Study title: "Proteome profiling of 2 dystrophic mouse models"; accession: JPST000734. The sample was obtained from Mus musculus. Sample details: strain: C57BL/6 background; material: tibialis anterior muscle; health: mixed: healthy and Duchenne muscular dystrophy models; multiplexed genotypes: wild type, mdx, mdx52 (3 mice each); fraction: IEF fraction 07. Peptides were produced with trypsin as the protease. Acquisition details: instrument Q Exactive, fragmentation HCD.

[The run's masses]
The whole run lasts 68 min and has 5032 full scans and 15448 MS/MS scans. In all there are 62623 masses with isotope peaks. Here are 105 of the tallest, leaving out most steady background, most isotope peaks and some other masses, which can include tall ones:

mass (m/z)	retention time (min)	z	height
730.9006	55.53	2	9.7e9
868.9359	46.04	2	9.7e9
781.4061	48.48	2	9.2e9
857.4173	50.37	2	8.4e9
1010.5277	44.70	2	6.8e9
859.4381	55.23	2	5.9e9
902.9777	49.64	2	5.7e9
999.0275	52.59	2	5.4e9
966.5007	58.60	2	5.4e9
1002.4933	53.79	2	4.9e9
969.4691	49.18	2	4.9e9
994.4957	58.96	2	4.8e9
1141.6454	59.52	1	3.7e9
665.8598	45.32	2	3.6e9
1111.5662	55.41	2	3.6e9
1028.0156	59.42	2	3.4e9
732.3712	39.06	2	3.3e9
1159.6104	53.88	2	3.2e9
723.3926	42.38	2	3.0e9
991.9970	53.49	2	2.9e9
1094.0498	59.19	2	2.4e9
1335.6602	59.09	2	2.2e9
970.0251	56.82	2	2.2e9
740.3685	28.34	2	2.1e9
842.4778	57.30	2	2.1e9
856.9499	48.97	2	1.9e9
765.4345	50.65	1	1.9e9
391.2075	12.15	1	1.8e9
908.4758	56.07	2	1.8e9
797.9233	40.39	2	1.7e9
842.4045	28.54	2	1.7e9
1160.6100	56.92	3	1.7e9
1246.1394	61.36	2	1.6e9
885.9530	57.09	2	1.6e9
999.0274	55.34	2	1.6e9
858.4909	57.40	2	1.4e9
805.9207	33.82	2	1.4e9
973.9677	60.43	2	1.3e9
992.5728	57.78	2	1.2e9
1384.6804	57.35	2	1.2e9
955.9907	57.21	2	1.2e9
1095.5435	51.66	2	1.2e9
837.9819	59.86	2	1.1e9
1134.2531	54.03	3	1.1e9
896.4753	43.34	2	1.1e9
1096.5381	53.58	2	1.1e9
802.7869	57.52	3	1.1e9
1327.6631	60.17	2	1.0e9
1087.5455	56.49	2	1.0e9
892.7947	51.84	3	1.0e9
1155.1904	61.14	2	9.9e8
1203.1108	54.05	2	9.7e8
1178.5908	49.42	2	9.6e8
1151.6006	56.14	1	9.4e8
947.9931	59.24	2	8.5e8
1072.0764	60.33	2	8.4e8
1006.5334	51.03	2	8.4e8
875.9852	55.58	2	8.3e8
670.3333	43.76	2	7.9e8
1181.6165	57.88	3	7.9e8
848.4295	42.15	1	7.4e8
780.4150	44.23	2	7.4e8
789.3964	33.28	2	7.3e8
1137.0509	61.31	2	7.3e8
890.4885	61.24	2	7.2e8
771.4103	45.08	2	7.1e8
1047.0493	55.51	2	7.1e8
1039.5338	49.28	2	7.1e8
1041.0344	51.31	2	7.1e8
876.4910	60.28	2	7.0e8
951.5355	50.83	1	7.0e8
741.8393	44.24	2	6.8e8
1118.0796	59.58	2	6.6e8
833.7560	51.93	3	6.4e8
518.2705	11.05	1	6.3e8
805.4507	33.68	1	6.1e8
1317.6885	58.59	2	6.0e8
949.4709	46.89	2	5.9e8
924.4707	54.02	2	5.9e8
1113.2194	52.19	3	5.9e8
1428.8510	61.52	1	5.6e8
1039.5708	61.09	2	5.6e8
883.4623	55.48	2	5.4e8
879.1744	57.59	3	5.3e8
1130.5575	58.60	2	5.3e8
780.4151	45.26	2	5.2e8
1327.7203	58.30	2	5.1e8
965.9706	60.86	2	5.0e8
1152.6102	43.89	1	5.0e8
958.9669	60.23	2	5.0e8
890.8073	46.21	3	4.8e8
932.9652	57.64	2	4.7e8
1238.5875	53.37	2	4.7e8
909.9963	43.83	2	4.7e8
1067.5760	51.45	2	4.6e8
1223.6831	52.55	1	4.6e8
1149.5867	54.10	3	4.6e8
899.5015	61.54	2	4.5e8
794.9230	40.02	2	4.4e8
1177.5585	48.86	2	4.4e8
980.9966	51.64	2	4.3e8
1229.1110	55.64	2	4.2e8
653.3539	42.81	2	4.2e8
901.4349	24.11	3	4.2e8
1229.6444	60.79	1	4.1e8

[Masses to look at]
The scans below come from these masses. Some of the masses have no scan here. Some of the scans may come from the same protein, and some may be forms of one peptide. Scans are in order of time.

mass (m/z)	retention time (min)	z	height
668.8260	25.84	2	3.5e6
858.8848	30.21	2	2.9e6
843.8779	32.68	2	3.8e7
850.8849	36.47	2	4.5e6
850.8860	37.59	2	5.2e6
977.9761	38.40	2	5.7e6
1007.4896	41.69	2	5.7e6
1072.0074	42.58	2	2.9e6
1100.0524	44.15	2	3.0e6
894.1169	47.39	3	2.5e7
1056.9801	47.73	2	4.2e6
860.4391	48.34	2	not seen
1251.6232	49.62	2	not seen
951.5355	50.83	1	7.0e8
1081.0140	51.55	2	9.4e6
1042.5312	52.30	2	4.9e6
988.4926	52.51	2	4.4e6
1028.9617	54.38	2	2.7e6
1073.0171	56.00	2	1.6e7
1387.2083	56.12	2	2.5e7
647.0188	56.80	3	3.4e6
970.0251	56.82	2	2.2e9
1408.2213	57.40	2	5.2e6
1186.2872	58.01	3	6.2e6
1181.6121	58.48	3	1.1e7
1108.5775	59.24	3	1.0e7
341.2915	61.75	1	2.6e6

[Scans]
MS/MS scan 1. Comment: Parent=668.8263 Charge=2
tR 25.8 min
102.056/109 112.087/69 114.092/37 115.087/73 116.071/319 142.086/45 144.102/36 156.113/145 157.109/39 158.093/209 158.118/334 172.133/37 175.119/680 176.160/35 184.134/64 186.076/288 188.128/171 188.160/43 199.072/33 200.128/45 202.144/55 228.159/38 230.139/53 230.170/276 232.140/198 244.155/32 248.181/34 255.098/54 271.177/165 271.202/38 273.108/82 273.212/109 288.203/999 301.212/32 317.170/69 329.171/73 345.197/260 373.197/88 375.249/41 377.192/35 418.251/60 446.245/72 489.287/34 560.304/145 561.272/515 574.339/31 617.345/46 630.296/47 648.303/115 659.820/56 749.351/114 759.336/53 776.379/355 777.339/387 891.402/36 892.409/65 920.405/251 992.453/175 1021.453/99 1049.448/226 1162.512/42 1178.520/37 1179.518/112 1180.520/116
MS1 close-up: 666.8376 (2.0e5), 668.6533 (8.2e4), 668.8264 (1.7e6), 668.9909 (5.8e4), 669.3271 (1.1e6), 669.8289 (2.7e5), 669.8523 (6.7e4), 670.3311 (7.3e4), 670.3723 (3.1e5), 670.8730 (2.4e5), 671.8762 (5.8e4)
Candidates, best first: {"[+229.1629]-DTDSEE[+14.0157]EIR": "90%"}
What each peak is:
288.20 → y2+
175.12 → y1+
561.27 → b3+
776.38 → y6+
230.17 → whole tag
345.20 → b1+
920.41 → b6+
1049.45 → b7+
158.09 → y1-NH3+
992.45 → y8+
271.18 → y2-NH3+
560.30 → y4+
648.30 → b4+
102.06 → imm(E)
1021.45 → a7+
273.11 → internal-EE[+14.0157]
446.25 → b2+
112.09 → imm(R-NH3)
892.41 → a6+
418.25 → a2+
659.82 → p-H2O++
255.10 → internal-EE[+14.0157]-H2O
759.34 → b5-H2O+
630.30 → b4-H2O+
157.11 → y1-H2O+
891.40 → y7+

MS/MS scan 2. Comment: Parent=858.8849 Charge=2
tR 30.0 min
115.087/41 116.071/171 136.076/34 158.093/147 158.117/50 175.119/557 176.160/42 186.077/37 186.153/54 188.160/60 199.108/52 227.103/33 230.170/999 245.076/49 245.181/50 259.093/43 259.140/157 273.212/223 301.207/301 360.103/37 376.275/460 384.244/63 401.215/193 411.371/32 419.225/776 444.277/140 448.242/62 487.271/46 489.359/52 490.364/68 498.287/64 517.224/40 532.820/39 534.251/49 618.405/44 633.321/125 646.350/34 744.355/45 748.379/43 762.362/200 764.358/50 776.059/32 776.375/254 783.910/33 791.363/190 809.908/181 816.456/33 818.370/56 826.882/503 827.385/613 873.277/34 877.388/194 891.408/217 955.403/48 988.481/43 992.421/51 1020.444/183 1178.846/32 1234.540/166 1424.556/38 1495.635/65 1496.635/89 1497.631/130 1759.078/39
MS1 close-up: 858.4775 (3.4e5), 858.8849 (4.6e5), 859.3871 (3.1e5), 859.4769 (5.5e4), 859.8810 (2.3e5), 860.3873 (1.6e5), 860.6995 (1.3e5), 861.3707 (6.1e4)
Candidates, best first: {"[+229.1629]-AM[+15.9949]NYDDEVDE[+14.0157]TR": "90%"}
What each peak is:
230.17 → whole tag
419.23 → y3+
827.39 → p-CH4SO++ isotope
175.12 → y1+
826.88 → p-CH4SO++
301.21 → b1+
776.38 → b5-CH4SO+
273.21 → a1+
891.41 → b6-CH4SO+
762.36 → y6+
877.39 → y7+
401.22 → y3-H2O+
1020.44 → b7-CH4SO+
1234.54 → b9-CH4SO+
259.14 → y2-NH3+
158.09 → y1-NH3+
633.32 → y5+
498.29 → b3-CH4SO+
384.24 → b2-CH4SO+
448.24 → b2+
992.42 → y8+
534.25 → y4+
955.40 → b6+
744.36 → y6-H2O+
517.22 → y4-NH3+
360.10 → internal-DDE
136.08 → imm(Y)

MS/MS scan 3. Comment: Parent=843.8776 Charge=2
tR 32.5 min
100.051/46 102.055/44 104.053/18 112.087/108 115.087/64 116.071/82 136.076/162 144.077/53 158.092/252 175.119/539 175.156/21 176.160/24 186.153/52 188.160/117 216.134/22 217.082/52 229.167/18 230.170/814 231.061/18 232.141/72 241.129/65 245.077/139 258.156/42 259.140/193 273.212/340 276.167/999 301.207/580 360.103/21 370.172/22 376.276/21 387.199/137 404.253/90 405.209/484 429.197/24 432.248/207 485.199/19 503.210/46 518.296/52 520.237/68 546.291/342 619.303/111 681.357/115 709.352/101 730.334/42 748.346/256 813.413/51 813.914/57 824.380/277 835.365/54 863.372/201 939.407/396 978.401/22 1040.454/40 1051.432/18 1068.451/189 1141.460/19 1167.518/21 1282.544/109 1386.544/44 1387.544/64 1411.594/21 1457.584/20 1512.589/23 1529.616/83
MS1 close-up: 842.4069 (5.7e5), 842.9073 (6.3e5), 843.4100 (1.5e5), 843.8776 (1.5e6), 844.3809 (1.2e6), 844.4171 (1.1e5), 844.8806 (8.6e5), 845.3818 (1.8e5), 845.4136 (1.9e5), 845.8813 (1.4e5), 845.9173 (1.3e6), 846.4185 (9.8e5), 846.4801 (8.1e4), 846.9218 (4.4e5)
Candidates, best first: {"[+229.1629]-AMNYDDEVDETR": "99%"}
What each peak is:
276.17 → y2+
230.17 → whole tag
301.21 → b1+
175.12 → y1+
405.21 → y3+
939.41 → b6+
546.29 → b3+
273.21 → a1+
824.38 → b5+
748.35 → y6+
158.09 → y1-NH3+
432.25 → b2+
863.37 → y7+
259.14 → y2-NH3+
1068.45 → b7+
136.08 → imm(Y)
245.08 → internal-DE
387.20 → y3-H2O+
681.36 → a4+
619.30 → y5+
1282.54 → b9+
112.09 → imm(R-NH3)
709.35 → b4+
404.25 → a2+
520.24 → y4+
1387.54 → y11+ isotope
835.37 → p-NH3++
518.30 → a3+
217.08 → internal-DE-CO
503.21 → y4-NH3+
102.06 → imm(E)
1386.54 → y11+
730.33 → y6-H2O+
258.16 → y2-H2O+
1040.45 → a7+
978.40 → y8+
1167.52 → b8+
360.10 → internal-DDE
1411.59 → b10+
1141.46 → y9+
104.05 → imm(M)
1051.43 → b7-NH3+
231.06 → internal-DD

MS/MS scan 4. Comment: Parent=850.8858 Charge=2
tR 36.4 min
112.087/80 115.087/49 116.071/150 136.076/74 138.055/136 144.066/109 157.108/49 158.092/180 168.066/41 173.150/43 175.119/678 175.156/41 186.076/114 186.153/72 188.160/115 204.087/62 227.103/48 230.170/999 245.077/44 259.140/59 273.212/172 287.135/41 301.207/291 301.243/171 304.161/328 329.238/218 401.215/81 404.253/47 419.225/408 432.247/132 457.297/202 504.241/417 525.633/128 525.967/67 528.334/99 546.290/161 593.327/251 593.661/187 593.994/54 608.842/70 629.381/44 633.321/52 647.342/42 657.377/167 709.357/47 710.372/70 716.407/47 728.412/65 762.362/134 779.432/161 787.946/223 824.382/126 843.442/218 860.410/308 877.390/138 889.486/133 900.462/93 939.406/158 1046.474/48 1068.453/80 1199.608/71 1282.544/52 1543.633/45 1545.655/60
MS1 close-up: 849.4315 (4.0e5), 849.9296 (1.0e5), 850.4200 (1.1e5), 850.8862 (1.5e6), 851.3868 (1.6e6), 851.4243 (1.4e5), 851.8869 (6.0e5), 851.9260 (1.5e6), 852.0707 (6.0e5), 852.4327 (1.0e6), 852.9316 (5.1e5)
Against scan 3, the neutral mass is about 14.02 Da heavier. Recurring here: that scan's b2+, b3+, b4+, b5+, b6+, b7+, b9+ and y1+. Shifted by that mass: scan 3's y3+ to 419.23, y5+ to 633.32, y6+ to 762.36, y7+ to 877.39.
Candidates, best first: {"[+229.1629]-AMNYDDEVDE[+14.0157]TR": "90%"}
What each peak is:
230.17 → whole tag
175.12 → y1+
419.23 → y3+
301.21 → b1+
158.09 → y1-NH3+
273.21 → a1+
546.29 → b3+
939.41 → b6+
877.39 → y7+
762.36 → y6+
432.25 → b2+
824.38 → b5+
401.22 → y3-H2O+
112.09 → imm(R-NH3)
1068.45 → b7+
136.08 → imm(Y)
259.14 → y2-NH3+
633.32 → y5+
1282.54 → b9+
157.11 → y1-H2O+
404.25 → a2+
709.36 → b4+

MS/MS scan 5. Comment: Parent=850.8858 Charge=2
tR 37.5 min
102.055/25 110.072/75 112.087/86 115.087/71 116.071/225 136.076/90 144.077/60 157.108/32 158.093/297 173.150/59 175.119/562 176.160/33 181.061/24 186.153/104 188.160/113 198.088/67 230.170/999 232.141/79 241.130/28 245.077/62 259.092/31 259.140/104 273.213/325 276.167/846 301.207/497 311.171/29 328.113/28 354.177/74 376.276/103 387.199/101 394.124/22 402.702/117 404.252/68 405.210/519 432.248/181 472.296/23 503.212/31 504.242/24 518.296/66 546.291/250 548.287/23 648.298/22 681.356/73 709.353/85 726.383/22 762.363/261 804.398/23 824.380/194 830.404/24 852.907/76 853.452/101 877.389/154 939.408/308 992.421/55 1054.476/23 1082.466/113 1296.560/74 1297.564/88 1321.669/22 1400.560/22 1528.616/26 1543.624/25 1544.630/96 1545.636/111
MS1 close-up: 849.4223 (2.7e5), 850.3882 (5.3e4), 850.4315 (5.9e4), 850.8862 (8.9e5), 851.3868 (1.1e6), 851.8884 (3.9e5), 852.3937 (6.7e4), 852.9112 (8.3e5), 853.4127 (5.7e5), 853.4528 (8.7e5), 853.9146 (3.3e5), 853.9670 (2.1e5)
The same precursor as scan 4. A modification may sit on another residue here, which would move the fragments between the two sites. Shared peaks include that scan's b2+, b3+, b4+, b5+, b6+, y1+, y6+ and y7+.
Candidates, best first: {"[+229.1629]-AMNYDDE[+14.0157]VDETR": "90%"}
What each peak is:
230.17 → whole tag
276.17 → y2+
175.12 → y1+
405.21 → y3+
301.21 → b1+
273.21 → a1+
939.41 → b6+
158.09 → y1-NH3+
762.36 → y6+
546.29 → b3+
824.38 → b5+
432.25 → b2+
877.39 → y7+
1082.47 → b7+
259.14 → y2-NH3+
387.20 → y3-H2O+
136.08 → imm(Y)
1297.56 → b9+ isotope
112.09 → imm(R-NH3)
709.35 → b4+
1296.56 → b9+
681.36 → a4+
404.25 → a2+
518.30 → a3+
245.08 → internal-DE
992.42 → y8+
157.11 → y1-H2O+
259.09 → internal-DE[+14.0157]
503.21 → y4-NH3+
102.06 → imm(E)
1054.48 → a7+
394.12 → internal-YDD
1400.56 → y11+

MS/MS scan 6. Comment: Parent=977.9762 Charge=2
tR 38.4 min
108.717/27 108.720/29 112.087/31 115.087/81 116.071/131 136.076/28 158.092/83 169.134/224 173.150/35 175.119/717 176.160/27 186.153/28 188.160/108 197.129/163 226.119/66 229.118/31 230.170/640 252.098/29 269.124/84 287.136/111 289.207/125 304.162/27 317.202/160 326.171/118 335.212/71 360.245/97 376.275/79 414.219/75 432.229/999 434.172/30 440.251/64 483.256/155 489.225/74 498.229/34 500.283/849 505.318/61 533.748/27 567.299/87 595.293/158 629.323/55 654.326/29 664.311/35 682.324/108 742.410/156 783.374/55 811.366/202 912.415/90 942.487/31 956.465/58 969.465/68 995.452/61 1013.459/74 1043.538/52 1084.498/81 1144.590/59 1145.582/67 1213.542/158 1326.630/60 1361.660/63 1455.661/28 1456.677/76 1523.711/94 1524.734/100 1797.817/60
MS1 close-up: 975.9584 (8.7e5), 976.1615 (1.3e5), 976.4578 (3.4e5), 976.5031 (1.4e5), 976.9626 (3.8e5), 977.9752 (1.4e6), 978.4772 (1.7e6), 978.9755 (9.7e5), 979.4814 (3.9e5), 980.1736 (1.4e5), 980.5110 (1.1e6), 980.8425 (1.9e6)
Candidates, best first: {"[+229.1629]-SDYSETTAEIEPVER": "99%"}
What each peak is:
432.23 → b2+
500.28 → y4+
175.12 → y1+
230.17 → whole tag
169.13 → internal-PV-CO
811.37 → b5+
197.13 → internal-PV
317.20 → b1+
595.29 → b3+
1213.54 → b9+
742.41 → y6+
483.26 → y4-NH3+
289.21 → a1+
326.17 → internal-EPV
287.14 → y2-NH3+
682.32 → b4+
1523.71 → y13+
912.42 → b6+
567.30 → a3+
158.09 → y1-NH3+
1084.50 → b8+
414.22 → b2-H2O+
1013.46 → b7+
969.47 → p-NH3++
995.45 → b7-H2O+
1326.63 → b10+
1144.59 → y10+
783.37 → a5+
629.32 → y5+
1043.54 → y9+
664.31 → b4-H2O+
942.49 → y8+
229.12 → internal-VE
112.09 → imm(R-NH3)
654.33 → a4+
1455.66 → b11+
136.08 → imm(Y)
304.16 → y2+

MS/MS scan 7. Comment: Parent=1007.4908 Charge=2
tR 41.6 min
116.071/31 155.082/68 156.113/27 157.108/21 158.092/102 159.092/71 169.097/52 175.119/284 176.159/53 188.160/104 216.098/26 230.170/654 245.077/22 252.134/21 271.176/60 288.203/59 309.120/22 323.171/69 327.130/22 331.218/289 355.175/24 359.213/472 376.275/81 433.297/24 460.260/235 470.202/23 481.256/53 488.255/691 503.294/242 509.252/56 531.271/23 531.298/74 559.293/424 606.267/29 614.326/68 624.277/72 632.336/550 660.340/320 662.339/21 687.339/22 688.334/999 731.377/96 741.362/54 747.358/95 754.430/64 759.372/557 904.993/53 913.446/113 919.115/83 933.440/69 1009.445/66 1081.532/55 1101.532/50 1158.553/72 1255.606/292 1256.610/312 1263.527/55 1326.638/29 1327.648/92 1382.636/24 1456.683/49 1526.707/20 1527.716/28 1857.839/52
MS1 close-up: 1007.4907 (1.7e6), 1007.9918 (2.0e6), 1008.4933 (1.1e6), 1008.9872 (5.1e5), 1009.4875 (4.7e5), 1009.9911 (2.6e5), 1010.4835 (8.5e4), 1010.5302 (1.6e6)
Candidates, best first: {"[+229.1629]-EEAEAPGPAWDESQLR": "99%"}
What each peak is:
688.33 → b4+
488.26 → b2+
230.17 → whole tag
759.37 → b5+
632.34 → y5+
359.21 → b1+
559.29 → b3+
660.34 → a4+
1256.61 → y11+ isotope
1255.61 → y11+
331.22 → a1+
175.12 → y1+
503.29 → y4+
460.26 → a2+
913.45 → b7+
158.09 → y1-NH3+
731.38 → a5+
747.36 → y6+
531.30 → a3+
624.28 → internal-PGPAWD
1158.55 → y10+
159.09 → imm(W)
933.44 → y7+
323.17 → internal-APGP
155.08 → internal-PG
614.33 → y5-H2O+
271.18 → y2-NH3+
288.20 → y2+
509.25 → internal-PGPAW
1081.53 → b9+
741.36 → b5-H2O+
169.10 → internal-AP
1101.53 → y9+
1326.64 → y12+
216.10 → internal-SQ
1382.64 → b11+
355.18 → internal-PAW
470.20 → internal-PAWD
245.08 → internal-DE
157.11 → y1-H2O+
252.13 → internal-PGP

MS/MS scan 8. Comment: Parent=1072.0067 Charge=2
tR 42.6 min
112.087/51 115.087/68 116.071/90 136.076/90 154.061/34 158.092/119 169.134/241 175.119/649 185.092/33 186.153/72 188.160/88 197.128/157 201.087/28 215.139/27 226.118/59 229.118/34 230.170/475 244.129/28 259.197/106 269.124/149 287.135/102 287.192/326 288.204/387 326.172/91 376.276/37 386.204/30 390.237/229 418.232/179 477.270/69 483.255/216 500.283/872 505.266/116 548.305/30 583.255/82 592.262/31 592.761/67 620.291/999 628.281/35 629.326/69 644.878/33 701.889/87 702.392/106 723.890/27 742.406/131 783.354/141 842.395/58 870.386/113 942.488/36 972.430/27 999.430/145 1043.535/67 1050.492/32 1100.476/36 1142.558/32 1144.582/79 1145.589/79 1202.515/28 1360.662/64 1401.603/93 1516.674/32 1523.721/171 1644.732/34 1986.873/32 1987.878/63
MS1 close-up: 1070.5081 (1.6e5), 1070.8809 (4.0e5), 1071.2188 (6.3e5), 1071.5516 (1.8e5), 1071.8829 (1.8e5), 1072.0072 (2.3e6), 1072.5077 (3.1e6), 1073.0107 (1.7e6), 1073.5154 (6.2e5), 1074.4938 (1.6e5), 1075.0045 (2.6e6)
Against scan 6, the neutral mass is about 188.06 Da heavier. Shared peaks include scan 6's y1+, y4+, y5+, y6+, y8+, y9+, y10+ and y13+. Shifted by that mass: scan 6's b1+ to 505.27 (b3+ here), b2+ to 620.29 (b4+ here), b3+ to 783.35 (b5+ here), b4+ to 870.39 (b6+ here), b5+ to 999.43 (b7+ here).
Candidates, best first: {"[+229.1629]-GMSDYSETTAEIEPVER": "99%"}
What each peak is:
620.29 → b4+
500.28 → y4+
175.12 → y1+
230.17 → whole tag
287.19 → b1+
169.13 → internal-PV-CO
390.24 → a2+
483.26 → y4-NH3+
418.23 → b2+
1523.72 → y13+
197.13 → internal-PV
999.43 → b7+
783.35 → b5+
742.41 → y6+
158.09 → y1-NH3+
505.27 → b3+
870.39 → b6+
259.20 → a1+
287.14 → y2-NH3+
1401.60 → b11+
326.17 → internal-EPV
136.08 → imm(Y)
1145.59 → y10+ isotope
1144.58 → y10+
629.33 → y5+
477.27 → a3+
1043.54 → y9+
1360.66 → y12+
842.40 → a6+
112.09 → imm(R-NH3)
942.49 → y8+
1100.48 → b8+
229.12 → internal-VE
386.20 → y3-NH3+
201.09 → internal-AE

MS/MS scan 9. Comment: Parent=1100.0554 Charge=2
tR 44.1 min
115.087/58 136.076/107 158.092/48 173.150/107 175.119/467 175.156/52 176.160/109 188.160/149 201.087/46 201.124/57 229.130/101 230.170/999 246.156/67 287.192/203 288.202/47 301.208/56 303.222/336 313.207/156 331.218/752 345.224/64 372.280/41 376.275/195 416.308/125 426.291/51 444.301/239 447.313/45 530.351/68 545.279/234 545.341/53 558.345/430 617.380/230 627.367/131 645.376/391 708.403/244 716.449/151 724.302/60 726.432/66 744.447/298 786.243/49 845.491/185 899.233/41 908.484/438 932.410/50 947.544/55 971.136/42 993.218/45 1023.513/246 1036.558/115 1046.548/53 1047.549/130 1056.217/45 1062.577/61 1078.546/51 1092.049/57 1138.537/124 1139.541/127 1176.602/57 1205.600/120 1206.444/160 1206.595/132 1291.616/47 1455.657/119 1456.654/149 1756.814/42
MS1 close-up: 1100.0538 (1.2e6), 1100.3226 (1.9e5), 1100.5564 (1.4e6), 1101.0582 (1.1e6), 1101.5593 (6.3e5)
Candidates, best first: {"[+229.1629]-TINSVTTDDDAEYTVVAR": "99%"}
What each peak is:
230.17 → whole tag
331.22 → b1+
175.12 → y1+
908.48 → y8+
558.35 → b3+
645.38 → b4+
303.22 → a1+
744.45 → b5+
1023.51 → y9+
708.40 → y6+
444.30 → b2+
617.38 → a4+
845.49 → b6+
716.45 → a5+
1456.65 → y13+ isotope
627.37 → b4-H2O+
1139.54 → y10+ isotope
416.31 → a2+
1138.54 → y10+
1455.66 → y13+
136.08 → imm(Y)
229.13 → y2-NH3+
530.35 → a3+
246.16 → y2+
726.43 → b5-H2O+
345.22 → y3+
1176.60 → b9+
201.12 → internal-VT
545.34 → y5+
426.29 → b2-H2O+
158.09 → y1-NH3+
1291.62 → b10+
201.09 → internal-AE

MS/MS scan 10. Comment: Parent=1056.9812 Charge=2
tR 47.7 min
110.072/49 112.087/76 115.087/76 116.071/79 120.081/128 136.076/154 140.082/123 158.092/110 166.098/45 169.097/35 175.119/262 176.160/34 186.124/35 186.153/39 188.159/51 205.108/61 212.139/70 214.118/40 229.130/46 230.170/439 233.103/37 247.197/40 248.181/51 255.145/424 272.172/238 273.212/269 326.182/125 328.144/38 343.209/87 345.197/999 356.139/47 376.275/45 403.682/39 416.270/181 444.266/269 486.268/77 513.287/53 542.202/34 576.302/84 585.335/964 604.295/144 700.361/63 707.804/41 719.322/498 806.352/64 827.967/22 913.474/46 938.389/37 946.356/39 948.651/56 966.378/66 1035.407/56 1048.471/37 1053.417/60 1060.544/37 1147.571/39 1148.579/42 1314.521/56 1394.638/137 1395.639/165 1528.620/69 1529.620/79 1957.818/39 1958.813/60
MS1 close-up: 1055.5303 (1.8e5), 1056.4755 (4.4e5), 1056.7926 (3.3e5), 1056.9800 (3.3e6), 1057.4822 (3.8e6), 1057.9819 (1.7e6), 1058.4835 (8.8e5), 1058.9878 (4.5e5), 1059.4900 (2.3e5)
Candidates, best first: {"[+229.1629]-DVC[+57.0215]DSC[+57.0215]SFNVDVE[+14.0157]APR": "90%"}
What each peak is:
345.20 → b1+
585.34 → y5+
719.32 → b4+
230.17 → whole tag
255.15 → y2-NH3+
444.27 → b2+
175.12 → y1+
272.17 → y2+
416.27 → a2+
1395.64 → y12+ isotope
604.30 → b3+
1394.64 → y12+
120.08 → imm(F)
326.18 → y3-NH3+
158.09 → y1-NH3+
343.21 → y3+
576.30 → a3+
1529.62 → b11+ isotope
486.27 → y4+
112.09 → imm(R-NH3)
1528.62 → b11+
966.38 → b6+
806.35 → b5+
700.36 → y6+
1053.42 → b7+
1314.52 → b9+
1035.41 → b7-H2O+
913.47 → y8+
1148.58 → y10+ isotope
214.12 → internal-NV
1147.57 → y10+
1048.47 → p-NH3++
938.39 → a6+
1060.54 → y9+
169.10 → internal-AP
186.12 → internal-NV-CO

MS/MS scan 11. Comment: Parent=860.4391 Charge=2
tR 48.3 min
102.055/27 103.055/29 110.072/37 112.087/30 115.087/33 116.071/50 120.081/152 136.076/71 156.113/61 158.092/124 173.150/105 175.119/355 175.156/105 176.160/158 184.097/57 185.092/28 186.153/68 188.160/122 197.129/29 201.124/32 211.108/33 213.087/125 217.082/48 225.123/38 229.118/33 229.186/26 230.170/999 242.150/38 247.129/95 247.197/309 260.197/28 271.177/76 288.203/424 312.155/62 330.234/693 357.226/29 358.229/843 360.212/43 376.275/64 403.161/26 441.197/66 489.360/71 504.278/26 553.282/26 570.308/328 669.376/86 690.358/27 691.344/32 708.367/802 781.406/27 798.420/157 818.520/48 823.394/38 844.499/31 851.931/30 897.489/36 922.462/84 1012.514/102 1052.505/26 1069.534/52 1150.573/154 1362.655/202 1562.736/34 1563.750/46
Candidates, best first: {"[+229.1629]-QPDVEVDGFSELR": "99%"}
What each peak is:
230.17 → whole tag
358.23 → b1+
708.37 → y6+
330.23 → a1+
288.20 → y2+
175.12 → y1+
570.31 → b3+
1362.66 → y12+
798.42 → b5+
1150.57 → y10+
120.08 → imm(F)
213.09 → internal-PD
158.09 → y1-NH3+
1012.51 → b7+
669.38 → b4+
922.46 → y8+
271.18 → y2-NH3+
441.20 → internal-PDVE
312.16 → internal-PDV
1069.53 → b8+
217.08 → internal-SE
823.39 → y7+
897.49 → b6+
211.11 → internal-VE-H2O
229.12 → internal-VE
201.12 → internal-VE-CO
691.34 → y6-NH3+
112.09 → imm(R-NH3)
851.93 → p-NH3++
185.09 → internal-PD-CO
690.36 → y6-H2O+
102.06 → imm(E)
553.28 → b3-NH3+
504.28 → y4+
1052.51 → b8-NH3+

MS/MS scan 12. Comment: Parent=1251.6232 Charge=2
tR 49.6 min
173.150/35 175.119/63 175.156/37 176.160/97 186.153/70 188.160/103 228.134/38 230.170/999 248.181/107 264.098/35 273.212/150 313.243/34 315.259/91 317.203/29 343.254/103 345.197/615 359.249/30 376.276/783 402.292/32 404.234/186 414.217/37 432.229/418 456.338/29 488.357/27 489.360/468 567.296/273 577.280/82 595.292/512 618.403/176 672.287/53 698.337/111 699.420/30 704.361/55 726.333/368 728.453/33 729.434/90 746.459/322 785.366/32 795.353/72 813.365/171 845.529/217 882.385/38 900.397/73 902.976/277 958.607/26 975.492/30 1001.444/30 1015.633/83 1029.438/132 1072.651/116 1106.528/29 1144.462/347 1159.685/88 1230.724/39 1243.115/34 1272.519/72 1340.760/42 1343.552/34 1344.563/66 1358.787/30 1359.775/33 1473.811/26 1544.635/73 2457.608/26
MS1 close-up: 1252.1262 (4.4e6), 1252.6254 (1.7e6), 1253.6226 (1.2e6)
Candidates, best first: {"[+229.1629]-DSYMSSEDQASGGIVQELK[+229.1629]": "99%"}
What each peak is:
230.17 → whole tag
376.28 → y1+
345.20 → b1+
595.29 → b3+
489.36 → y2+
432.23 → b2+
726.33 → b4+
1144.46 → b8+
746.46 → y4+
567.30 → a3+
845.53 → y5+
404.23 → a2+
618.40 → y3+
813.37 → b5+
1029.44 → b7+
1072.65 → y8+
698.34 → a4+
729.43 → y4-NH3+
1159.69 → y9+
1015.63 → y7+
577.28 → b3-H2O+
1544.64 → b13+
900.40 → b6+
1272.52 → b9+
795.35 → b5-H2O+
1230.72 → y10+
882.39 → b6-H2O+
228.13 → internal-VQ
414.22 → b2-H2O+
1243.12 → p-NH3++
1343.55 → b10+
728.45 → y4-H2O+
785.37 → a5+
359.25 → y1-NH3+
1358.79 → y11+
1001.44 → a7+
317.20 → a1+
1473.81 → y12+
958.61 → y6+

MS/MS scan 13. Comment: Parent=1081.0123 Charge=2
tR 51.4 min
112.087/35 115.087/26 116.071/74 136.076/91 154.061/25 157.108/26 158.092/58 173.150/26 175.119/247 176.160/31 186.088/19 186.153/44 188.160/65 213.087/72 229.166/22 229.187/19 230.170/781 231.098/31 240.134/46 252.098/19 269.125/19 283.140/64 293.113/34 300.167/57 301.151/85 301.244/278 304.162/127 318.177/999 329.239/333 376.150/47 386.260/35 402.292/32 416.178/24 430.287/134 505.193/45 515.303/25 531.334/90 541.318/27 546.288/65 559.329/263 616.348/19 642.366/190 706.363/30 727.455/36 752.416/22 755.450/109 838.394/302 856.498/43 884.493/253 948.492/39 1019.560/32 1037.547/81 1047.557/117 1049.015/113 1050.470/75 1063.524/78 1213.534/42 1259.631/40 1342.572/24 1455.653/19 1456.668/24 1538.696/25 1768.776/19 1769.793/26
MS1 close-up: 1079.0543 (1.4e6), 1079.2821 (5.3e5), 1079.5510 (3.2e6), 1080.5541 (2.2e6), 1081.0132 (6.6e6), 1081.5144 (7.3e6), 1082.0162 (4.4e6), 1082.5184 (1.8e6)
Candidates, best first: {"[+229.1629]-VTEM[+15.9949]LEYPDYELDE[+14.0157]R": "90%"}
What each peak is:
318.18 → y2+
230.17 → whole tag
329.24 → b1+
838.39 → y6+
301.24 → a1+
559.33 → b3+
884.49 → b6-CH4SO+
175.12 → y1+
642.37 → b4-CH4SO+
430.29 → b2+
1047.56 → b7-CH4SO+
1049.02 → p-CH4SO++
755.45 → b5-CH4SO+
136.08 → imm(Y)
531.33 → a3+
301.15 → y2-NH3+
1050.47 → y8+
213.09 → internal-PD
546.29 → y4+
158.09 → y1-NH3+
300.17 → y2-H2O+
376.15 → internal-YPD
505.19 → internal-EYPD
1213.53 → y9+
1259.63 → b9-CH4SO+
948.49 → b6+
112.09 → imm(R-NH3)
293.11 → internal-EY
402.29 → a2+
231.10 → internal-TE
706.36 → b4+
541.32 → b3-H2O+
157.11 → y1-H2O+
1538.70 → y12-CH4SO+
1342.57 → y10+
1456.67 → y11+ isotope
416.18 → y3-NH3+
1455.65 → y11+

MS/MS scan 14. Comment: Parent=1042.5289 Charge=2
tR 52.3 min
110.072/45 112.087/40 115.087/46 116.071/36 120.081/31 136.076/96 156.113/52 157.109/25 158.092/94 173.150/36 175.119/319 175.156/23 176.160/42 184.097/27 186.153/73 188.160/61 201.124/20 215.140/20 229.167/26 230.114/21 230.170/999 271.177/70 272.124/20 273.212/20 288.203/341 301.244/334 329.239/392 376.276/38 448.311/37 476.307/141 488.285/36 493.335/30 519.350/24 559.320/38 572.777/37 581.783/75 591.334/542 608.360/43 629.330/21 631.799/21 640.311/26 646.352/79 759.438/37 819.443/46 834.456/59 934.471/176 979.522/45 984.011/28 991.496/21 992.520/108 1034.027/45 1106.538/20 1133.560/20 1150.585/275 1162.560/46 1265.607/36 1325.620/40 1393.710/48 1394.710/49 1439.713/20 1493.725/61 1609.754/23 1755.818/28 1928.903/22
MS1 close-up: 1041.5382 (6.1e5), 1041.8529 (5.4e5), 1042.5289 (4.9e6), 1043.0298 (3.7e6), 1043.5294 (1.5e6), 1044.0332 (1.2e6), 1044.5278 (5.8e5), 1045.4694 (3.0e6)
Candidates, best first: {"[+229.1629]-VFDK[+100.0160]DGNGYISAAELR": "90%"}
What each peak is:
230.17 → whole tag
591.33 → b3+
329.24 → b1+
288.20 → y2+
301.24 → a1+
175.12 → y1+
1150.59 → y11+
934.47 → b5+
476.31 → b2+
136.08 → imm(Y)
158.09 → y1-NH3+
646.35 → y6+
581.78 → b8++
271.18 → y2-NH3+
1493.73 → y13+
819.44 → b4+
1162.56 → b8+
979.52 → y9+
1325.62 → b9+
112.09 → imm(R-NH3)
559.32 → y5+
572.78 → b8-H2O++
448.31 → a2+
759.44 → y7+
1265.61 → y12+
488.29 → y4+
120.08 → imm(F)
1755.82 → y15+
157.11 → y1-H2O+
629.33 → y6-NH3+
991.50 → b6+
230.11 → internal-SAA
1133.56 → y11-NH3+
272.12 → internal-AAE
201.12 → internal-IS

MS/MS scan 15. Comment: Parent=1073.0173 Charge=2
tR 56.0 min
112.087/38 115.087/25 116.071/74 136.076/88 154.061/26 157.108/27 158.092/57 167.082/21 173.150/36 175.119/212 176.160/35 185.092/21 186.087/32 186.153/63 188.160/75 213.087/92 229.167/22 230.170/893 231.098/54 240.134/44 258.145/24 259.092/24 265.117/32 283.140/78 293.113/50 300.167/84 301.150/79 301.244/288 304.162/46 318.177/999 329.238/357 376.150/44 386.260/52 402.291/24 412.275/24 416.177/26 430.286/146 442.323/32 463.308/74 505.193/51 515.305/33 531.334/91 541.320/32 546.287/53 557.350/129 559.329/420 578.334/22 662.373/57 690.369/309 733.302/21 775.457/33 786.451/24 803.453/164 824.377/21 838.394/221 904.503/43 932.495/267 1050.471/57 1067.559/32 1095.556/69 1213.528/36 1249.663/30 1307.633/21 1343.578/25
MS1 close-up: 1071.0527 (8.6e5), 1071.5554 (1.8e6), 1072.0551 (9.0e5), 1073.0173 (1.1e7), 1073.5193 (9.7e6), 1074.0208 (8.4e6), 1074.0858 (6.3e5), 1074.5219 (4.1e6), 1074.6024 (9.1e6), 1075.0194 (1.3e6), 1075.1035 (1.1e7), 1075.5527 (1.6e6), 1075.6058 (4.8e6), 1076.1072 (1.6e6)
Relative to scan 13, the neutral mass is about 15.99 Da lighter. The peaks in common include that scan's b2+, b3+, y1+, y2+, y4+, y6+, y8+ and y9+. Shifted by that mass: scan 13's b4+ to 690.37, b6+ to 932.50.
Candidates, best first: {"[+229.1629]-VTEMLEYPDYELDE[+14.0157]R": "90%"}
What each peak is:
318.18 → y2+
230.17 → whole tag
559.33 → b3+
329.24 → b1+
690.37 → b4+
301.24 → a1+
932.50 → b6+
838.39 → y6+
175.12 → y1+
803.45 → b5+
430.29 → b2+
213.09 → internal-PD
531.33 → a3+
136.08 → imm(Y)
300.17 → y2-H2O+
301.15 → y2-NH3+
1095.56 → b7+
158.09 → y1-NH3+
1050.47 → y8+
662.37 → a4+
231.10 → internal-TE
546.29 → y4+
505.19 → internal-EYPD
293.11 → internal-EY
376.15 → internal-YPD
904.50 → a6+
112.09 → imm(R-NH3)
1213.53 → y9+
775.46 → a5+
541.32 → b3-H2O+
265.12 → internal-EY-CO
1067.56 → a7+
157.11 → y1-H2O+
416.18 → y3-NH3+
412.28 → b2-H2O+
402.29 → a2+
259.09 → internal-DE[+14.0157]
733.30 → internal-PDYELD
1307.63 → b9+
185.09 → internal-PD-CO

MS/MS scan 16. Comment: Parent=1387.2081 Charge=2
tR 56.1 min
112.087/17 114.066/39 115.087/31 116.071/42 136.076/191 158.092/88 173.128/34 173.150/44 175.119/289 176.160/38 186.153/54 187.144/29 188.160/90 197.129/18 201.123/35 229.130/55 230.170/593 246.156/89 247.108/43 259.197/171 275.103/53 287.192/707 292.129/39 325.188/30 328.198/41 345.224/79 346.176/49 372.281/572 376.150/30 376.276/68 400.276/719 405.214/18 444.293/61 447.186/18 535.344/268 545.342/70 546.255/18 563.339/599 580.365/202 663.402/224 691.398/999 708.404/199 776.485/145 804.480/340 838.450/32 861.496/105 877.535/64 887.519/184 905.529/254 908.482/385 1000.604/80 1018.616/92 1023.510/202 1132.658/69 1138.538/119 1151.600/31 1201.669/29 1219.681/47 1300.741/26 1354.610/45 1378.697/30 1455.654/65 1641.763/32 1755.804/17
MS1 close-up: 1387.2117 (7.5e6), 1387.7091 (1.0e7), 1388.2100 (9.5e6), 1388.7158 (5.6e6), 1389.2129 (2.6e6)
Compared with scan 9, the neutral mass is about 574.31 Da heavier. The peaks in common include scan 9's y2+, y3+, y5+, y6+, y8+, y9+, y10+ and y13+. Shifted by that mass: scan 9's b1+ to 905.53 (b6+ here), b2+ to 1018.62 (b7+ here), b3+ to 1132.66 (b8+ here), b4+ to 1219.68 (b9+ here).
Candidates, best first: {"[+229.1629]-GLYQLTINSVTTDDDAEYTVVAR": "99%"}
What each peak is:
691.40 → b4+
400.28 → b2+
287.19 → b1+
563.34 → b3+
230.17 → whole tag
372.28 → a2+
908.48 → y8+
804.48 → b5+
175.12 → y1+
535.34 → a3+
905.53 → b6+
663.40 → a4+
1023.51 → y9+
708.40 → y6+
136.08 → imm(Y)
887.52 → b6-H2O+
259.20 → a1+
776.49 → a5+
1138.54 → y10+
1018.62 → b7+
246.16 → y2+
158.09 → y1-NH3+
1000.60 → b7-H2O+
345.22 → y3+
545.34 → y5+
1132.66 → b8+
1455.65 → y13+
877.54 → a6+
444.29 → y4+
229.13 → y2-NH3+
1219.68 → b9+
1354.61 → y12+
328.20 → y3-NH3+
292.13 → internal-YQ
201.12 → internal-VT
173.13 → internal-VT-CO
1641.76 → y15+
1378.70 → p-NH3++
1201.67 → b9-H2O+
1300.74 → b10-H2O+
405.21 → internal-LYQ
112.09 → imm(R-NH3)
1755.80 → y16+

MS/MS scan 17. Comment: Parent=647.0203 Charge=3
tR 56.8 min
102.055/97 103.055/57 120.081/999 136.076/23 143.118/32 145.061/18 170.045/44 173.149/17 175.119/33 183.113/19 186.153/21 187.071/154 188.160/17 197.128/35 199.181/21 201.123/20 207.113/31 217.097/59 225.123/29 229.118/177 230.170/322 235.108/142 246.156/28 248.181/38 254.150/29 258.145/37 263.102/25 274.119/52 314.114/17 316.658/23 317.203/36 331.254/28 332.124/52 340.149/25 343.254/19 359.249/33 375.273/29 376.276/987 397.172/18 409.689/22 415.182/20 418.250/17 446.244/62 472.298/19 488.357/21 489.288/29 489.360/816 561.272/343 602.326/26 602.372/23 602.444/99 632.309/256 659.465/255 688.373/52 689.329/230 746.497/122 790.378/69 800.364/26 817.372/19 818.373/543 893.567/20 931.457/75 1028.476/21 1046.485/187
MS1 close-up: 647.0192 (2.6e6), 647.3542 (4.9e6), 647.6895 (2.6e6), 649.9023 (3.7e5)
Candidates, best first: {"[+229.1629]-SEDAGELDFSGLLK[+229.1629]": "99%"}
What each peak is:
120.08 → imm(F)
376.28 → y1+
489.36 → y2+
818.37 → b6+
561.27 → b3+
230.17 → whole tag
632.31 → b4+
659.47 → y4+
689.33 → b5+
1046.49 → b8+
229.12 → internal-LD
187.07 → internal-DA
235.11 → internal-FS
746.50 → y5+
602.44 → y3+
102.06 → imm(E)
931.46 → b7+
790.38 → a6+
446.24 → b2+
217.10 → internal-FS-H2O
258.15 → internal-SGL
317.20 → b1+
359.25 → y1-NH3+
207.11 → internal-FS-CO
800.36 → b6-H2O+
263.10 → internal-DF
1028.48 → b8-H2O+
893.57 → y6+
201.12 → internal-LD-CO
415.18 → internal-GELD
145.06 → internal-SG
418.25 → a2+

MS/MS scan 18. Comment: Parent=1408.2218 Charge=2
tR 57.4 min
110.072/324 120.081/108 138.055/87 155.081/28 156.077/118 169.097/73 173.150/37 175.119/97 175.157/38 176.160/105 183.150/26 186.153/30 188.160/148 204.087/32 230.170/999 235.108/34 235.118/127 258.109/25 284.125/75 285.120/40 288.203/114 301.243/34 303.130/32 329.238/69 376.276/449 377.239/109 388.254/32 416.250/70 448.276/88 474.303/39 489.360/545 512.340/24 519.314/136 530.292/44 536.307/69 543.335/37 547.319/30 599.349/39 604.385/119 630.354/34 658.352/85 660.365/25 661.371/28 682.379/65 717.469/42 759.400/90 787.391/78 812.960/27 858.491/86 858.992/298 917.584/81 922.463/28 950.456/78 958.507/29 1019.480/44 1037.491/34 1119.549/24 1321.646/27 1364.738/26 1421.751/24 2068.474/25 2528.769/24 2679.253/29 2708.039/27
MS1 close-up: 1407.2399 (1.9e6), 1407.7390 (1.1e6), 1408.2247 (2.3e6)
Candidates, best first: {"[+229.1629]-WGGQEYSVTTLSEDDTVLDLK[+229.1629] via the M+1 peak": "99%"}
What each peak is:
230.17 → whole tag
489.36 → y2+
376.28 → y1+
604.39 → y3+
759.40 → a5+
658.35 → b4+
917.58 → y6+
787.39 → b5+
950.46 → b6+
416.25 → b1+
530.29 → b3+
1019.48 → b7-H2O+
717.47 → y4+
630.35 → a4+
1037.49 → b7+
388.25 → a1+
922.46 → a6+

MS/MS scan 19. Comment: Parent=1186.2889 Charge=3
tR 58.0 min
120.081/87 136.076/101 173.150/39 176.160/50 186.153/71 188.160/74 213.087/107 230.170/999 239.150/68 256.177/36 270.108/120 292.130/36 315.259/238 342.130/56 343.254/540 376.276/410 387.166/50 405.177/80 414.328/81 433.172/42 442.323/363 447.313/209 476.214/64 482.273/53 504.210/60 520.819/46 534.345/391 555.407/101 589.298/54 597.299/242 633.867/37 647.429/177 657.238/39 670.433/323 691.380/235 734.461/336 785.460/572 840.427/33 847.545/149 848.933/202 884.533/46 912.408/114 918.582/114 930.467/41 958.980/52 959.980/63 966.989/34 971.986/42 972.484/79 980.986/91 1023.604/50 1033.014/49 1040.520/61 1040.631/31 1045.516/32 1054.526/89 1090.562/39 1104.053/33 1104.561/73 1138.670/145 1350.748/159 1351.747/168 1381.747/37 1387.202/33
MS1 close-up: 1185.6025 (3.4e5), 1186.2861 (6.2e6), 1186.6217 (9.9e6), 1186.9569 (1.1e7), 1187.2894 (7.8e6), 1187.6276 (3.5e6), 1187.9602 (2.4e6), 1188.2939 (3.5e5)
Candidates, best first: {"[+229.1629]-LVIDDVRPEDE[+14.0157]GDYTFVPDGYALSLSAK[+229.1629]": "70%", "[+229.1629]-LVIDDVRPEDEGD[+14.0157]YTFVPDGYALSLSAK[+229.1629]": "15%"}
The fragments leave the site open.
What each peak is, taking the likeliest candidate:
230.17 → whole tag
785.46 → b5+
343.25 → b1+
376.28 → y1+
534.35 → y3+
442.32 → b2+
734.46 → y5+
670.43 → b4+
315.26 → a1+
691.38 → b10++
447.31 → y2+
848.93 → b13++
647.43 → y4+
1351.75 → y11+ isotope
1350.75 → y11+
847.55 → y6+
1138.67 → y9+
270.11 → internal-PDG
918.58 → y7+
213.09 → internal-PD
555.41 → b3+
136.08 → imm(Y)
980.99 → b15++
1054.53 → b16++
120.08 → imm(F)
414.33 → a2+
972.48 → b15-NH3++
1104.56 → b17++ isotope
504.21 → internal-PDGYA
342.13 → internal-PED
482.27 → internal-VRPE
1023.60 → b7-NH3+
520.82 → b7++
884.53 → b6+
433.17 → internal-PDGY
971.99 → b15-H2O++
930.47 → b14++
657.24 → internal-PEDE[+14.0157]GD
633.87 → b9++
1381.75 → b10+
256.18 → internal-VR
292.13 → internal-GYA
1104.05 → b17++
840.43 → b13-NH3++
1045.52 → b16-H2O++
1040.63 → b7+

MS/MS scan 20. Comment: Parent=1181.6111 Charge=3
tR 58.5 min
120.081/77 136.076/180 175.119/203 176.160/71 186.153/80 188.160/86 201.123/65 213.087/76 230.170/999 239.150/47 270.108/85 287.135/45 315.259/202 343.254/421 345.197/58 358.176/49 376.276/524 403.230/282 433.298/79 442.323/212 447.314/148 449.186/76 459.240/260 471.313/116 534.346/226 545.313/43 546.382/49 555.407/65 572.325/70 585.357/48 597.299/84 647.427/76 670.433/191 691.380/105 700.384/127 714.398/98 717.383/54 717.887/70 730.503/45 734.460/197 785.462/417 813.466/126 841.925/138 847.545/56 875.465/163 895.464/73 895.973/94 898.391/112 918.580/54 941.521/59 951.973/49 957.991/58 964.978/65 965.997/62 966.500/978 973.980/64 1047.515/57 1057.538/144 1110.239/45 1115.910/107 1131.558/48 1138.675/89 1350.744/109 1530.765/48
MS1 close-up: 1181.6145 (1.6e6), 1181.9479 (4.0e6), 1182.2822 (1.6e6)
Candidates, best first: {"[+229.1629]-LVIDDVRPEDEGDYTFVPDGYALSLSAK[+229.1629]": "99%"}
What each peak is:
230.17 → whole tag
376.28 → y1+
343.25 → b1+
785.46 → b5+
534.35 → y3+
442.32 → b2+
315.26 → a1+
734.46 → y5+
670.43 → b4+
136.08 → imm(Y)
447.31 → y2+
841.93 → b13++
1350.74 → y11+
691.38 → b10++
1138.68 → y9+
270.11 → internal-PDG
120.08 → imm(F)
647.43 → y4+
555.41 → b3+
964.98 → b15-H2O++
973.98 → b15++
1047.52 → b16++
847.55 → y6+
918.58 → y7+

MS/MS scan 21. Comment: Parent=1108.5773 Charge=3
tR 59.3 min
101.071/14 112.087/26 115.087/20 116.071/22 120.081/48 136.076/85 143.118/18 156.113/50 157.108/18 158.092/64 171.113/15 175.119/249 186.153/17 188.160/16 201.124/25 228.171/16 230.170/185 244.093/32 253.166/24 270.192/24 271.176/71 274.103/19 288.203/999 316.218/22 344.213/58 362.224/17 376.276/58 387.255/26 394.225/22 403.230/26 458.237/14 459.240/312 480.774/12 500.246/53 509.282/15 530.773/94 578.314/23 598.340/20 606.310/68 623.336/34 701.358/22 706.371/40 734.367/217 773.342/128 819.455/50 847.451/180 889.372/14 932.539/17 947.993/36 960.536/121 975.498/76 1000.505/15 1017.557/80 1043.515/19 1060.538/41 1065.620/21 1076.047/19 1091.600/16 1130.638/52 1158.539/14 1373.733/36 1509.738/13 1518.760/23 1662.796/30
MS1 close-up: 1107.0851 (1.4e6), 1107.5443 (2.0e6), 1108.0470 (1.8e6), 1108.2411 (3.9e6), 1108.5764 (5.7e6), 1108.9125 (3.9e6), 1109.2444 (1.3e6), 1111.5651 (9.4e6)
Candidates, best first: {"[+229.1629]-NDFQLIGIQDGYLSLLQDSGEVREDLR via the M+1 peak": "99%"}
What each peak is:
288.20 → y2+
459.24 → b2+
175.12 → y1+
734.37 → b4+
230.17 → whole tag
847.45 → b5+
960.54 → b6+
530.77 → y9++
136.08 → imm(Y)
1017.56 → b7+
975.50 → y17++
271.18 → y2-NH3+
606.31 → b3+
158.09 → y1-NH3+
344.21 → b1+
500.25 → internal-VRED
1130.64 → b8+
819.46 → a5+
120.08 → imm(F)
1060.54 → y9+
706.37 → a4+
1373.73 → b10+
244.09 → internal-QD
403.23 → y3+
112.09 → imm(R-NH3)
201.12 → internal-LS
270.19 → y2-H2O+
578.31 → a3+
394.23 → y6++
316.22 → a1+
1043.52 → y9-NH3+
274.10 → internal-SGE
143.12 → internal-IG-CO
157.11 → y1-H2O+
932.54 → a6+
171.11 → internal-IG
101.07 → imm(Q)
1158.54 → y10-NH3+
1509.74 → b25-NH3++

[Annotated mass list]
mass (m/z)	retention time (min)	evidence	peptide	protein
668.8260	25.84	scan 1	[+229.1629]-DTDSEE[+14.0157]EIR	Calm1 (or a close relative)
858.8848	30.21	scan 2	[+229.1629]-AM[+15.9949]NYDDEVDE[+14.0157]TR	Ttn
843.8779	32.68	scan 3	[+229.1629]-AMNYDDEVDETR	Ttn
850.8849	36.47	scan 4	[+229.1629]-AMNYDDEVDE[+14.0157]TR	Ttn
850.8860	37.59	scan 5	[+229.1629]-AMNYDDE[+14.0157]VDETR	Ttn
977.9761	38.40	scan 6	[+229.1629]-SDYSETTAEIEPVER	Ttn
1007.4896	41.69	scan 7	[+229.1629]-EEAEAPGPAWDESQLR	Hif1an
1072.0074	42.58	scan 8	[+229.1629]-GMSDYSETTAEIEPVER	Ttn
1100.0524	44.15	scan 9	[+229.1629]-TINSVTTDDDAEYTVVAR	Ttn
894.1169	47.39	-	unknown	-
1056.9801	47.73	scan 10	[+229.1629]-DVC[+57.0215]DSC[+57.0215]SFNVDVE[+14.0157]APR	Mybpc2
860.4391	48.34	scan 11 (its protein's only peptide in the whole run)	[+229.1629]-QPDVEVDGFSELR	Parp1 (rests on one peptide)
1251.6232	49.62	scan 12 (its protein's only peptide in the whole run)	[+229.1629]-DSYMSSEDQASGGIVQELK[+229.1629]	C1qtnf9 (rests on one peptide)
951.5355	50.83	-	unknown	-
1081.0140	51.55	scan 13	[+229.1629]-VTEM[+15.9949]LEYPDYELDE[+14.0157]R	Ttn
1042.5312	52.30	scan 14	[+229.1629]-VFDK[+100.0160]DGNGYISAAELR	Calm1
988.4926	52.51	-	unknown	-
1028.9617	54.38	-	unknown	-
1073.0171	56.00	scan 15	[+229.1629]-VTEMLEYPDYELDE[+14.0157]R	Ttn
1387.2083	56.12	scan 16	[+229.1629]-GLYQLTINSVTTDDDAEYTVVAR	Ttn
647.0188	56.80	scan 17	[+229.1629]-SEDAGELDFSGLLK[+229.1629]	Mybpc2
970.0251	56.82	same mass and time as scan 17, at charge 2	[+229.1629]-SEDAGELDFSGLLK[+229.1629]	Mybpc2
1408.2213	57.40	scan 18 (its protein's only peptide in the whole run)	[+229.1629]-WGGQEYSVTTLSEDDTVLDLK[+229.1629] via the M+1 peak	Ublcp1 (rests on one peptide)
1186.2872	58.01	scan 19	[+229.1629]-LVIDDVRPEDE[+14.0157]GDYTFVPDGYALSLSAK[+229.1629] (site uncertain)	Mybpc2
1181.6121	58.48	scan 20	[+229.1629]-LVIDDVRPEDEGDYTFVPDGYALSLSAK[+229.1629]	Mybpc2
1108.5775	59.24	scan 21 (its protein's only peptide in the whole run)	[+229.1629]-NDFQLIGIQDGYLSLLQDSGEVREDLR via the M+1 peak	Eif5a (rests on one peptide)
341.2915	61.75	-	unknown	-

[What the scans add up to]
- Scans 1 and 14: 2 peptides of Calmodulin-1 (Calm1, P0DP26). These scans cover residues 79-87 and 92-107 of its 149 residues. 1 of the peptides could also come from a close relative.
- Scans 2, 3, 4, 5, 6, 8, 9, 13, 15 and 16: 6 peptides of Titin (Ttn, A2ASS6). These scans cover residues 31213-31229, 31916-31930, 33010-33021 and 33534-33556 of its 35213 residues.
- Scans 10, 17, 19 and 20: 3 peptides of Myosin-binding protein C, fast-type (Mybpc2, Q5XKE0). These scans cover residues 138-153, 172-185 and 490-517 of its 1136 residues.